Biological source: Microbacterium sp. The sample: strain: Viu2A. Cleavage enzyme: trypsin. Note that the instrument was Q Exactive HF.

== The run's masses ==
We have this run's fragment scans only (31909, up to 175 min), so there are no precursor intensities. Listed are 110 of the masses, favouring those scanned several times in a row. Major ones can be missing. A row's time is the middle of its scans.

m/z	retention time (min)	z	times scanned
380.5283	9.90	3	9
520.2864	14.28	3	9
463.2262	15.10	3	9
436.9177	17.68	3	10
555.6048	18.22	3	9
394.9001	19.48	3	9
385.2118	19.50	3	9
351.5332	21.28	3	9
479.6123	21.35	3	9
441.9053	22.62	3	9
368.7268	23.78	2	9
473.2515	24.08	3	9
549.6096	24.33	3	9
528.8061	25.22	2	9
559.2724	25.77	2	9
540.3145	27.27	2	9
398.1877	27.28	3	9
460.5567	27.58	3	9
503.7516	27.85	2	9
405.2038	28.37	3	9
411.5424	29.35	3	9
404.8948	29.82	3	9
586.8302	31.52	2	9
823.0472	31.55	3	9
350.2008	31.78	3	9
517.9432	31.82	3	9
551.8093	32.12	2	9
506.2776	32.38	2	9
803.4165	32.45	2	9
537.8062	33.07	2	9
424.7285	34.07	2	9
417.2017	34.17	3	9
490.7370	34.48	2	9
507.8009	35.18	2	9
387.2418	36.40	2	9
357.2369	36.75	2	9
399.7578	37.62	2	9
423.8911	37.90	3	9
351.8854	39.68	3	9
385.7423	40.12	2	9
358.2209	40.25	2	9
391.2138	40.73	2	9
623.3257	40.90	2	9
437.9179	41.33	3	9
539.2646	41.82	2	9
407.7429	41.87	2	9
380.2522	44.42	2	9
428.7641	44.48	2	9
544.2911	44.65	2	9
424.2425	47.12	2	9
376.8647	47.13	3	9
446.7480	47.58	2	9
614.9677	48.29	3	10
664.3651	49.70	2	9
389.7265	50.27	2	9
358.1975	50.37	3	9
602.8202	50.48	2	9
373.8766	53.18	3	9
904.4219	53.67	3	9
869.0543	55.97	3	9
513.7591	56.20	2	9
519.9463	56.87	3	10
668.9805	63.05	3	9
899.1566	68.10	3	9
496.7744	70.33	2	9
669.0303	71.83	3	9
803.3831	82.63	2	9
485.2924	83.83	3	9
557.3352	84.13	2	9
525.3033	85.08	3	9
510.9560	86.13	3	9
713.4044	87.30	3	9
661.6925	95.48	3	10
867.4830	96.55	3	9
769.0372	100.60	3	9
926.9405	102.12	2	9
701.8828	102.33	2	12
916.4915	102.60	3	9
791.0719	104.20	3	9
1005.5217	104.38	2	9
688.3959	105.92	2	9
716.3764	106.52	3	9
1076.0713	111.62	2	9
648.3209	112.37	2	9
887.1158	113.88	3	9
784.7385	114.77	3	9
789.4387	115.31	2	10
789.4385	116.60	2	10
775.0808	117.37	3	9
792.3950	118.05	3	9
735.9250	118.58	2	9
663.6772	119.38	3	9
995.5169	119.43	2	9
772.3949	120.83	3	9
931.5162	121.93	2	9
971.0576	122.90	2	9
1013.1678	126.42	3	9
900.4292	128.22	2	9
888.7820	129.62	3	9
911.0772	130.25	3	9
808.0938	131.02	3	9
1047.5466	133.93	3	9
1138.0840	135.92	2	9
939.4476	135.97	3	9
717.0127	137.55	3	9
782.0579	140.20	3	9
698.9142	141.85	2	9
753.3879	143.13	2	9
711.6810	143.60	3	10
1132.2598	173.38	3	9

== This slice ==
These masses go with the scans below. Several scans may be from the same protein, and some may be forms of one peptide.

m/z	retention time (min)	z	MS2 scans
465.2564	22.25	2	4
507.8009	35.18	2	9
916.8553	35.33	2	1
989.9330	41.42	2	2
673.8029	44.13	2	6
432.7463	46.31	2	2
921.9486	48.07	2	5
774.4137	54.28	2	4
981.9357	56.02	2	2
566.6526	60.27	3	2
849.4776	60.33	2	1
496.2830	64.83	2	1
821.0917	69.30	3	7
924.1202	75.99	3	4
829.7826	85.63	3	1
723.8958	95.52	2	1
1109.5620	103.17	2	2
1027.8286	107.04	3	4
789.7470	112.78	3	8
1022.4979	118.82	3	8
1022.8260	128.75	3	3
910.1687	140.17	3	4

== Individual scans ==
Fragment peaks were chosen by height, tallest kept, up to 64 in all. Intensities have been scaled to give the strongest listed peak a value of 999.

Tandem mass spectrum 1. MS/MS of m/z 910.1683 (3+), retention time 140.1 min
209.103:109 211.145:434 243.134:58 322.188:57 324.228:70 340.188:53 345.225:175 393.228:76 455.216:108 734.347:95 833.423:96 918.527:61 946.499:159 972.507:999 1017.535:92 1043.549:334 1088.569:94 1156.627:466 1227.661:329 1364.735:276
Assignments: internal-HA = 209.103 | b2 = 211.145 | internal-IE = 243.134 | internal-AIH = 322.188 | b3 = 324.228 | internal-PIE = 340.188 | y3 = 345.225 | internal-AIHA = 393.228 | internal-PIED = 455.216 | b18-H2O++ = 918.527 | y10 = 972.507 | y11 = 1043.549 | y12 = 1156.627 | y13 = 1227.661 | y14 = 1364.735
First choice: LPIEDSLAVLEAIHALAPGASSLDVAR (prob. 90%)
From: Glyceraldehyde-3-phosphate dehydrogenase (F6W70_04825, A0AAD3ZZN4, Microbacterium maritypicum)

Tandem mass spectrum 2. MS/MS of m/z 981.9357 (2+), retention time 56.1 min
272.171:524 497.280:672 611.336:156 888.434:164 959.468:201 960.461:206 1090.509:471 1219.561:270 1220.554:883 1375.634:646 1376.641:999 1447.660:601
Assignments: y2 = 272.171 | y4 = 497.280 | y5 = 611.336 | y7 = 888.434 | y8 = 959.468 | y9 = 1090.509 | y10 = 1219.561 | y12 = 1375.634 | y12 isotope = 1376.641
First choice: GDSGEAAGVEMANYNPQPR (prob. 90%)
From: ABC transporter family substrate-binding protein (F6W70_09620, A0AAD4A024, Microbacterium maritypicum)

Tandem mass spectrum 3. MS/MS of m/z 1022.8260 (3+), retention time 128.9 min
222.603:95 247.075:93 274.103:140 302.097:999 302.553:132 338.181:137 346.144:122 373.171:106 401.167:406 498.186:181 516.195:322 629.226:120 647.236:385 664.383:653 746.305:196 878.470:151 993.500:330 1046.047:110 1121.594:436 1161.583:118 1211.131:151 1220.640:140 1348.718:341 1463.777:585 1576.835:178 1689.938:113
Assignments: internal-DM = 247.075 | a3 = 274.103 | b3 = 302.097 | y2 = 338.181 | internal-VDM = 346.144 | a4 = 373.171 | b4 = 401.167 | b5-H2O = 498.186 | b5 = 516.195 | b6-H2O = 629.226 | b6 = 647.236 | y6 = 664.383 | b7 = 746.305 | y8 = 878.470 | y9 = 993.500 | y19++ = 1046.047 | y10 = 1121.594 | y11 = 1220.640 | y12 = 1348.718 | y13 = 1463.777 | y14 = 1576.835 | y15 = 1689.938
First choice: N(deam)GEVDMVETGSQELIDQVKDVDGAVVYR (prob. 98%)
From: ABC transporter family substrate-binding protein (F6W70_09620, A0AAD4A024, Microbacterium maritypicum)

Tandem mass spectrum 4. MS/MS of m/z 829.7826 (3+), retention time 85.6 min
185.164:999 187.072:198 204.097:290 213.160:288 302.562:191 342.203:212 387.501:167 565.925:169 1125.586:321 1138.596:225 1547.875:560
Assignments: a2 = 185.164 | y2-NH3 = 187.072 | y2 = 204.097 | b2 = 213.160 | b3 = 342.203 | y10 = 1125.586 | y14 = 1547.875
First choice: VLEVM(ox)AGSHPIVLPERPEVTLQG (prob. 60%) / something unlisted (prob. 40%)
From: Glyceraldehyde-3-phosphate dehydrogenase (F6W70_04825, A0AAD3ZZN4, Microbacterium maritypicum), if the peptide is right

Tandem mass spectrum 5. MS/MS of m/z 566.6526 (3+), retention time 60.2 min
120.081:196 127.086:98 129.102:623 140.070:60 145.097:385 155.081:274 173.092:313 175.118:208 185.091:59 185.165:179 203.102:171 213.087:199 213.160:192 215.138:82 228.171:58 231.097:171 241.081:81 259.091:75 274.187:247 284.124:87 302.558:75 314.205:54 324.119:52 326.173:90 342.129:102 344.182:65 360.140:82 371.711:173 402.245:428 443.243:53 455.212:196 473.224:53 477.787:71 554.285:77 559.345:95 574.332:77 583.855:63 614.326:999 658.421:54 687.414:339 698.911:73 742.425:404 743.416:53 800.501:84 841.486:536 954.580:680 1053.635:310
Assignments: a2 = 145.097 | b2-H2O = 155.081 | b2 = 173.092 | y1 = 175.118 | internal-PD-CO = 185.091 | internal-LV-CO = 185.165 | internal-TE-CO = 203.102 | internal-PD = 213.087 | internal-LV = 213.160 | internal-TL = 215.138 | internal-VK = 228.171 | internal-TE = 231.097 | internal-EE-H2O = 241.081 | internal-EE = 259.091 | b3-H2O = 284.124 | internal-TLV = 314.205 | internal-TEE-H2O = 342.129 | internal-ETL = 344.182 | internal-TEE = 360.140 | y7++ = 371.711 | y4 = 402.245 | internal-EETL = 473.224 | y9++ = 477.787 | y11++ = 583.855 | y6 = 614.326 | y13++ = 698.911 | y7 = 742.425 | y8 = 841.486 | y9 = 954.580 | y10 = 1053.635
First choice: ATEETLVLVKPDGVAR (prob. 99%)
From: Nucleoside-diphosphate kinase (ndk, A0ACD4BAJ8, Microbacterium maritypicum)

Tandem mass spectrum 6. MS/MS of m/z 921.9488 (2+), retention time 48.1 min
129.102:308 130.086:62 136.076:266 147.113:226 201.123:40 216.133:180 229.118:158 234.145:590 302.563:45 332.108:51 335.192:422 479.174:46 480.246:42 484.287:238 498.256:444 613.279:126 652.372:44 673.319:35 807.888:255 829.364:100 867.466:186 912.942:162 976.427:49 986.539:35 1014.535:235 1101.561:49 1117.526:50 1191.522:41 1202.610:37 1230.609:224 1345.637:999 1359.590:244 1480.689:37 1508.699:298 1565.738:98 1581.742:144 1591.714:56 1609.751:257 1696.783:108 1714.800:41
Assignments: y1-H2O = 129.102 | y1-NH3 = 130.086 | Y immonium = 136.076 | y1 = 147.113 | a2 = 201.123 | y2-H2O = 216.133 | b2 = 229.118 | y2 = 234.145 | internal-SED = 332.108 | y3 = 335.192 | internal-FSED = 479.174 | y4-H2O = 480.246 | b4 = 484.287 | y4 = 498.256 | y5 = 613.279 | b6 = 652.372 | b12++ = 673.319 | y14++ = 807.888 | y7 = 829.364 | b8 = 867.466 | prec-H2O++ = 912.942 | y8 = 976.427 | a9 = 986.539 | b9 = 1014.535 | b10 = 1101.561 | y10 = 1191.522 | a11 = 1202.610 | b11 = 1230.609 | b12 = 1345.637 | y12 = 1359.590 | b13 = 1508.699 | a14 = 1581.742 | b14-H2O = 1591.714 | b14 = 1609.751 | b15 = 1696.783
First choice: VEVRPASQFSEDYTSK (prob. 99%)
From: ABC transporter family substrate-binding protein (F6W70_09620, A0AAD4A024, Microbacterium maritypicum)

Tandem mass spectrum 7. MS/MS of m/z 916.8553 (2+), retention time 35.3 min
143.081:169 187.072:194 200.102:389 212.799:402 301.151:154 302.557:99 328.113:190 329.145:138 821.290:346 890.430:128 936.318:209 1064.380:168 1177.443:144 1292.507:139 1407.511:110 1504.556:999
Assignments: nothing assigned
First choice: unidentified

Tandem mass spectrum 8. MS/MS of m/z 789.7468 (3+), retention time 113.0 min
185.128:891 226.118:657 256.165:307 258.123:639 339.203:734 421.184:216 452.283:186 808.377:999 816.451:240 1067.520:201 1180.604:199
Assignments: b2 = 185.128 | internal-PQ = 226.118 | b3 = 256.165 | internal-AW = 258.123 | internal-PQI = 339.203 | internal-AWY = 421.184 | y7 = 808.377 | y14++ = 816.451 | y9 = 1067.520 | y10 = 1180.604
First choice: IAAWYMPQIILMKPDGTQYK (prob. 90%)
From: ABC transporter family substrate-binding protein (F6W70_09620, A0AAD4A024, Microbacterium maritypicum)

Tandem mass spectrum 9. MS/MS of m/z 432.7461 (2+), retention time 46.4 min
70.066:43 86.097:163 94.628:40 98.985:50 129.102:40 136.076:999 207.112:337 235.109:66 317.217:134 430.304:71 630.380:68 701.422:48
Assignments: L/I immonium = 86.097 | y1-H2O = 129.102 | Y immonium = 136.076 | a2 = 207.112 | b2 = 235.109 | y3 = 317.217 | y4 = 430.304 | y6 = 630.380 | y7 = 701.422
First choice: YAEALGLK (prob. 99%)
From: Proline--tRNA ligase (proS, A0AAJ5SJN9, Microbacterium maritypicum)

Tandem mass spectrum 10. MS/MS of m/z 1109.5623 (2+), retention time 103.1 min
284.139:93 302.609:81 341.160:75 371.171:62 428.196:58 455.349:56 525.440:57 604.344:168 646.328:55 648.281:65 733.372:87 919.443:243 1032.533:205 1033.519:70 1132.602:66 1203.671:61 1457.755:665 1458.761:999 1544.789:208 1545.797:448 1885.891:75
Assignments: internal-PW = 284.139 | internal-GPW = 341.160 | internal-PWS = 371.171 | y6 = 604.344 | y7 = 733.372 | y9 = 919.443 | y10 = 1032.533 | y15 = 1457.755 | y15 isotope = 1458.761 | y16 = 1544.789
First choice: GYIGPWSPTGAVLGEESATGIR (prob. 90%)
From: Proline--tRNA ligase (proS, A0AAJ5SJN9, Microbacterium maritypicum)

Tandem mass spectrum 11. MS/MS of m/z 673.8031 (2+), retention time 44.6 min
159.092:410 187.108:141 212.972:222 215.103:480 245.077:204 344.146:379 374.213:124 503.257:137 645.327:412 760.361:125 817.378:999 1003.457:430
Assignments: W immonium = 159.092 | a2 = 187.108 | b2 = 215.103 | internal-DE = 245.077 | b3 = 344.146 | y3 = 374.213 | y4 = 503.257 | y6 = 645.327 | y7 = 760.361 | y8 = 817.378 | y9 = 1003.457
First choice: VDEWGDAAEAQR (prob. 99%)
From: Inorganic diphosphatase (NMQ05_02830, A0ACD4B822, Microbacterium maritypicum)

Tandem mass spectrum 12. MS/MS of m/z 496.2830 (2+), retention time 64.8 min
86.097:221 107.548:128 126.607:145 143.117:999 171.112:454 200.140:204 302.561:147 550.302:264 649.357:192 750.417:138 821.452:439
Assignments: L/I immonium = 86.097 | a2 = 143.117 | b2 = 171.112 | y4 = 550.302 | y5 = 649.357 | y6 = 750.417 | y7 = 821.452
First choice: GIATVFVER (prob. 99%)
From: Hemolysin family protein (NMQ05_07890, A0ACD4BAI9, Microbacterium maritypicum)

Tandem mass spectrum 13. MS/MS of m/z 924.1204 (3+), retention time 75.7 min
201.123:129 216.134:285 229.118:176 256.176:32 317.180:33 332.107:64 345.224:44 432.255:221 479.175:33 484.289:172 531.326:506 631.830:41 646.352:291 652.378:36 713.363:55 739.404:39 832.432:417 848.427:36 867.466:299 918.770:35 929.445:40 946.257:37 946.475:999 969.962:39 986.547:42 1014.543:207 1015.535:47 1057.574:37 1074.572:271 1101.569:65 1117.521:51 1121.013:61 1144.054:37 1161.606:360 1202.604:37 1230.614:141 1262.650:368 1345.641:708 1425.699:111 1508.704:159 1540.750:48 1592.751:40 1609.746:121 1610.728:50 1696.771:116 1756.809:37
Against scan 6, this peptide measures about 927.46 Da heavier. Shared peaks include scan 6's b8, b9, b10, b11, b12, b13, b14 and b15. Moved by the same mass: scan 6's y1 to 1074.572 (y9 here), y2 to 1161.606 (y10 here), y3 to 1262.650 (y11 here), y4 to 1425.699 (y12 here), y5 to 1540.750 (y13 here).
Assignments: a2 = 201.123 | internal-SK = 216.134 | b2 = 229.118 | internal-VR = 256.176 | internal-TSK = 317.180 | internal-SED = 332.107 | y3 = 345.224 | y4 = 432.255 | internal-FSED = 479.175 | b4 = 484.289 | y5 = 531.326 | y11++ = 631.830 | y6 = 646.352 | b6 = 652.378 | y12++ = 713.363 | b7 = 739.404 | y7 = 832.432 | b8 = 867.466 | y8-NH3 = 929.445 | y8 = 946.475 | b17++ = 969.962 | a9 = 986.547 | b9 = 1014.543 | y9 = 1074.572 | b10 = 1101.569 | y10 = 1161.606 | b11 = 1230.614 | y11 = 1262.650 | b12 = 1345.641 | y12 = 1425.699 | b13 = 1508.704 | y13 = 1540.750 | b14 = 1609.746 | b15 = 1696.771 | y15 = 1756.809
First choice: VEVRPASQFSEDYTSKNWDVSGLR (prob. 99%)
From: ABC transporter family substrate-binding protein (F6W70_09620, A0AAD4A024, Microbacterium maritypicum)

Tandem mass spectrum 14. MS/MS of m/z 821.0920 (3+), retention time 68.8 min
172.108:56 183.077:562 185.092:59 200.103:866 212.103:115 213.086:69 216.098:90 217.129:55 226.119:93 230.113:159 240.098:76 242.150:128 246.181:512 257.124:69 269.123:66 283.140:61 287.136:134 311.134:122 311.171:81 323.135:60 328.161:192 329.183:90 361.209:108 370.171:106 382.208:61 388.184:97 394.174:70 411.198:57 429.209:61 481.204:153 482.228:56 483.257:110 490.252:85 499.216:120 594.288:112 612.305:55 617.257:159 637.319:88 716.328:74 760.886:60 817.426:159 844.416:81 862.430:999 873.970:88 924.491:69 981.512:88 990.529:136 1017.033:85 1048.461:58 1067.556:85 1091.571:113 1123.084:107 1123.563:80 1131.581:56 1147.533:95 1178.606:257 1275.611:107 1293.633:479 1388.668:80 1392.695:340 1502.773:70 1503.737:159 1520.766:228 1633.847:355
Assignments: a2 = 172.108 | b2-NH3 = 183.077 | b2 = 200.103 | internal-QT-H2O = 212.103 | internal-NT = 216.098 | internal-PQ = 226.119 | internal-QT = 230.113 | internal-LQ = 242.150 | y2 = 246.181 | internal-QQ = 257.124 | internal-TAN-H2O = 269.123 | internal-TAN = 287.136 | b3-NH3 = 311.134 | internal-NTI-H2O = 311.171 | b3 = 328.161 | internal-NTI = 329.183 | y3 = 361.209 | internal-TANT = 388.184 | b4-H2O = 411.198 | b4 = 429.209 | y4 = 490.252 | internal-PQFED = 617.257 | y5 = 637.319 | internal-PQFEDV = 716.328 | y13++ = 760.886 | y14++ = 817.426 | y7-H2O = 844.416 | y7 = 862.430 | y15++ = 873.970 | y16++ = 924.491 | y17++ = 981.512 | y8 = 990.529 | y18++ = 1017.033 | y19++ = 1067.556 | y9 = 1091.571 | y20++ = 1131.581 | y10 = 1178.606 | y11-H2O = 1275.611 | y11 = 1293.633 | y12 = 1392.695 | y13-NH3 = 1503.737 | y13 = 1520.766 | y14 = 1633.847
First choice: AQQTANTILQVDSTKPQFEDVK (prob. 99%)
From: ABC transporter family substrate-binding protein (F6W70_09620, A0AAD4A024, Microbacterium maritypicum)

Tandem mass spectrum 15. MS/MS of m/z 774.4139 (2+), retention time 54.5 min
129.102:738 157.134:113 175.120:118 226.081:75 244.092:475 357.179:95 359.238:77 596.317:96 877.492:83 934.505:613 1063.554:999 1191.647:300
Assignments: y1 = 175.120 | b2-H2O = 226.081 | b2 = 244.092 | b3 = 357.179 | y3 = 359.238 | y11++ = 596.317 | y8 = 877.492 | y9 = 934.505 | y10 = 1063.554 | y11 = 1191.647
First choice: ENLKEGGTVNFAIR (prob. 99%)
From: ABC transporter family substrate-binding protein (F6W70_09620, A0AAD4A024, Microbacterium maritypicum)

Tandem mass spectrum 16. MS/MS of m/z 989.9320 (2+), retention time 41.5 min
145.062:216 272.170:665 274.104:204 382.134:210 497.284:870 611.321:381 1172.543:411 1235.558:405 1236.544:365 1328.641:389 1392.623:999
Against scan 2, the neutral mass is about 15.99 Da heavier. Recurring here: that scan's y2, y4 and y5. Shifted by that mass: scan 2's y10 to 1235.558.
Assignments: a2 = 145.062 | y2 = 272.170 | internal-SGE = 274.104 | y4 = 497.284 | y5 = 611.321 | y10 = 1235.558
First choice: GDSGEAAGVEM(ox)ANYNPQPR (prob. 60%) / something unlisted (prob. 40%)
From: ABC transporter family substrate-binding protein (F6W70_09620, A0AAD4A024, Microbacterium maritypicum), if the peptide is right

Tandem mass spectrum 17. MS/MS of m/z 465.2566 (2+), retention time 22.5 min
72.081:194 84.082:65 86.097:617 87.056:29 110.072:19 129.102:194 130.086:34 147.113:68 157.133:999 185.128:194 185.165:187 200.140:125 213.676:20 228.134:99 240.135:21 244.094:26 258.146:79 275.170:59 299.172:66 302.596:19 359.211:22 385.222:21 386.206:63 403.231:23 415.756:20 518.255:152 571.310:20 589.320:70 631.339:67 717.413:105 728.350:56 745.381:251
Assignments: K-NH3 immonium = 84.082 | L/I immonium = 86.097 | N immonium = 87.056 | y1-H2O = 129.102 | y1-NH3 = 130.086 | y1 = 147.113 | a2 = 157.133 | b2 = 185.128 | internal-IN-CO = 200.140 | internal-IN = 228.134 | internal-DQ = 244.094 | y2-NH3 = 258.146 | y2 = 275.170 | b3 = 299.172 | y3-NH3 = 386.206 | y3 = 403.231 | y4 = 518.255 | y5 = 631.339 | y6-NH3 = 728.350 | y6 = 745.381
First choice: AINIDQQK (prob. 99%)
From: ABC transporter family substrate-binding protein (F6W70_09620, A0AAD4A024, Microbacterium maritypicum)

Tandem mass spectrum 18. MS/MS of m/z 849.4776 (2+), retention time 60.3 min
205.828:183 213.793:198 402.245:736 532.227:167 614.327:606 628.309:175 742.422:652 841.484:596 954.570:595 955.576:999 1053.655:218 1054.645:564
The same neutral mass as scan 5, in a different charge state and at about the same time. Recurring here: scan 5's y4, y6, y7, y8, y9 and y10.
Assignments: y4 = 402.245 | b5 = 532.227 | y6 = 614.327 | y7 = 742.422 | y8 = 841.484 | y9 = 954.570 | y10 = 1053.655
First choice: ATEETLVLVKPDGVAR (prob. 90%)
From: Nucleoside-diphosphate kinase (ndk, A0ACD4BAJ8, Microbacterium maritypicum)

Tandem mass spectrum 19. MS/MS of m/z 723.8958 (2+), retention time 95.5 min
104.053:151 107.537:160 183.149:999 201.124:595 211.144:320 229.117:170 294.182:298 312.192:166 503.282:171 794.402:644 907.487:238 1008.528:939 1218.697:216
Assignments: internal-LP-CO = 183.149 | a2 = 201.124 | internal-LP = 211.144 | b2 = 229.117 | internal-PLT-H2O = 294.182 | internal-PLT = 312.192 | y4 = 503.282 | y6 = 794.402 | y7 = 907.487 | y8 = 1008.528
First choice: DLPLTIYQIQDK (prob. 90%)
From: Proline--tRNA ligase (proS, A0AAJ5SJN9, Microbacterium maritypicum)

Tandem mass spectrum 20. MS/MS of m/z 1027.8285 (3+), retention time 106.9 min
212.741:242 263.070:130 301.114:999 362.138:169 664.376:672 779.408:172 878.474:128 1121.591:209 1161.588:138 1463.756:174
Relative to scan 3, this peptide measures about 15.01 Da heavier. Recurring here: that scan's y6, y8, y10 and y13.
Assignments: internal-DM(ox) = 263.070 | b3 = 301.114 | internal-VDM(ox) = 362.138 | y6 = 664.376 | y7 = 779.408 | y8 = 878.474 | y10 = 1121.591 | y13 = 1463.756
First choice: NGEVDM(ox)VETGSQELIDQVKDVDGAVVYR (prob. 60%) / something unlisted (prob. 40%)
From: ABC transporter family substrate-binding protein (F6W70_09620, A0AAD4A024, Microbacterium maritypicum), if the peptide is right

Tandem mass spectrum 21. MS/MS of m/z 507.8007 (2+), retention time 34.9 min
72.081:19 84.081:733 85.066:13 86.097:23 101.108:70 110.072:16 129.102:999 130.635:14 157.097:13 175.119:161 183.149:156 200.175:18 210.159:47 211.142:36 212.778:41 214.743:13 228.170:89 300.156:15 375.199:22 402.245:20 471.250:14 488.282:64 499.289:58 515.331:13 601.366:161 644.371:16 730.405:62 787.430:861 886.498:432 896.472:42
Assignments: V immonium = 72.081 | K-NH3 immonium = 84.081 | L/I immonium = 86.097 | a1 = 101.108 | internal-VG-CO = 129.102 | internal-VG = 157.097 | y1 = 175.119 | a2 = 200.175 | b2-H2O = 210.159 | b2-NH3 = 211.142 | b2 = 228.170 | internal-GEL = 300.156 | y3 = 375.199 | y4 = 488.282 | prec-NH3++ = 499.289 | y5 = 601.366 | y6 = 730.405 | y7 = 787.430 | y8 = 886.498
First choice: KVGELLAER (prob. 99%)
From: 50S ribosomal protein L18 (rplR, A0ACD4B450, Microbacterium maritypicum)

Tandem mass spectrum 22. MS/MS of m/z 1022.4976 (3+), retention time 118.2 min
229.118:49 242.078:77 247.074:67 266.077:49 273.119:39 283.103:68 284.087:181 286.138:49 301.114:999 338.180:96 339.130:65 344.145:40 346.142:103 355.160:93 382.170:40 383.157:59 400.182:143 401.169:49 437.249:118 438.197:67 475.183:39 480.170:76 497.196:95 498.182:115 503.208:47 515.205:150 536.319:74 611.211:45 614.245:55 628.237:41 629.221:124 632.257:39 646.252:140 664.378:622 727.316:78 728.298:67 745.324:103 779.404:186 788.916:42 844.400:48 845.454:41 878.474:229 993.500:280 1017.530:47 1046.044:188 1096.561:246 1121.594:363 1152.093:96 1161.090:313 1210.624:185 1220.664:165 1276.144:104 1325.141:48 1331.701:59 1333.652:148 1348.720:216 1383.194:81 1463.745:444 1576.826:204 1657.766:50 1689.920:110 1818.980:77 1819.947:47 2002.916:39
Relative to scan 3, the neutral mass is about 0.99 Da lighter. The peaks in common include that scan's y9, y10, y11, y12, y13, y14, y15 and y19++. Moved by the same mass: scan 3's b3 to 301.114, b4 to 400.182, b5 to 515.205, b6 to 646.252, b7 to 745.324.
Assignments: internal-EV = 229.118 | internal-DM = 247.074 | a3 = 273.119 | b3-H2O = 283.103 | b3-NH3 = 284.087 | internal-GEV = 286.138 | b3 = 301.114 | y2 = 338.180 | internal-EVD = 344.145 | internal-VDM = 346.142 | b4-H2O = 382.170 | b4-NH3 = 383.157 | b4 = 400.182 | internal-GEVD = 401.169 | y3 = 437.249 | internal-EVDM = 475.183 | b5-H2O = 497.196 | b5-NH3 = 498.182 | b5 = 515.205 | y4 = 536.319 | b6-H2O = 628.237 | b6-NH3 = 629.221 | b6 = 646.252 | y6 = 664.378 | b7-H2O = 727.316 | b7-NH3 = 728.298 | b7 = 745.324 | y7 = 779.404 | y14++ = 788.916 | y15++ = 845.454 | y8 = 878.474 | y9 = 993.500 | y18++ = 1017.530 | y19++ = 1046.044 | y20++ = 1096.561 | y10 = 1121.594 | y21-H2O++ = 1152.093 | y21++ = 1161.090 | y22++ = 1210.624 | y11 = 1220.664 | y23++ = 1276.144 | y24-NH3++ = 1325.141 | y12-NH3 = 1331.701 | y24++ = 1333.652 | y12 = 1348.720 | y25++ = 1383.194 | y13 = 1463.745 | y14 = 1576.826 | y15 = 1689.920 | y16 = 1818.980
First choice: NGEVDMVETGSQELIDQVKDVDGAVVYR (prob. 99%)
From: ABC transporter family substrate-binding protein (F6W70_09620, A0AAD4A024, Microbacterium maritypicum)

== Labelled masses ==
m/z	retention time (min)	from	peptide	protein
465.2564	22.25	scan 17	AINIDQQK	ABC transporter family substrate-binding protein (A0AAD4A024)
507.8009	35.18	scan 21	KVGELLAER	rplR
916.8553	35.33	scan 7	unlabelled	-
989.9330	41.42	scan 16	GDSGEAAGVEM(ox)ANYNPQPR (uncertain)	ABC transporter family substrate-binding protein (A0AAD4A024), if the peptide is right
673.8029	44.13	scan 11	VDEWGDAAEAQR	Inorganic diphosphatase (A0ACD4B822)
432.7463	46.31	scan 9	YAEALGLK	proS
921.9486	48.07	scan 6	VEVRPASQFSEDYTSK	ABC transporter family substrate-binding protein (A0AAD4A024)
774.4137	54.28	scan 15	ENLKEGGTVNFAIR	ABC transporter family substrate-binding protein (A0AAD4A024)
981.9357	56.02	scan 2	GDSGEAAGVEMANYNPQPR	ABC transporter family substrate-binding protein (A0AAD4A024)
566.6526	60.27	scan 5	ATEETLVLVKPDGVAR	ndk
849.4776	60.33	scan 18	ATEETLVLVKPDGVAR	ndk
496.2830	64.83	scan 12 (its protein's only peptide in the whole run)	GIATVFVER	Hemolysin family protein (A0ACD4BAI9) (rests on one peptide)
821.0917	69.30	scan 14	AQQTANTILQVDSTKPQFEDVK	ABC transporter family substrate-binding protein (A0AAD4A024)
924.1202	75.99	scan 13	VEVRPASQFSEDYTSKNWDVSGLR	ABC transporter family substrate-binding protein (A0AAD4A024)
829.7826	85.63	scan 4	VLEVM(ox)AGSHPIVLPERPEVTLQG (uncertain)	Glyceraldehyde-3-phosphate dehydrogenase (A0AAD3ZZN4), if the peptide is right
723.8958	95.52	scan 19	DLPLTIYQIQDK	proS
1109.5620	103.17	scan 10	GYIGPWSPTGAVLGEESATGIR	proS
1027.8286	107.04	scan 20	NGEVDM(ox)VETGSQELIDQVKDVDGAVVYR (uncertain)	ABC transporter family substrate-binding protein (A0AAD4A024), if the peptide is right
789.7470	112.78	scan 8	IAAWYMPQIILMKPDGTQYK	ABC transporter family substrate-binding protein (A0AAD4A024)
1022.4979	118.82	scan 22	NGEVDMVETGSQELIDQVKDVDGAVVYR	ABC transporter family substrate-binding protein (A0AAD4A024)
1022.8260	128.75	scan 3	N(deam)GEVDMVETGSQELIDQVKDVDGAVVYR	ABC transporter family substrate-binding protein (A0AAD4A024)
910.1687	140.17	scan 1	LPIEDSLAVLEAIHALAPGASSLDVAR	Glyceraldehyde-3-phosphate dehydrogenase (A0AAD3ZZN4)

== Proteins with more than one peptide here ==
- Scans 2, 3, 6, 8, 13, 14, 15, 17 and 22: 8 peptides of ABC transporter family substrate-binding protein (F6W70_09620, A0AAD4A024, Microbacterium maritypicum). These scans cover residues 34-66, 86-105, 275-324, 332-339 and 438-461 of its 569 residues. Scans 16 and 20 may belong here too.
- Scans 9, 10 and 19: 3 peptides of Proline--tRNA ligase (proS, A0AAJ5SJN9, Microbacterium maritypicum). These scans cover residues 129-140, 343-364 and 439-446 of its 585 residues.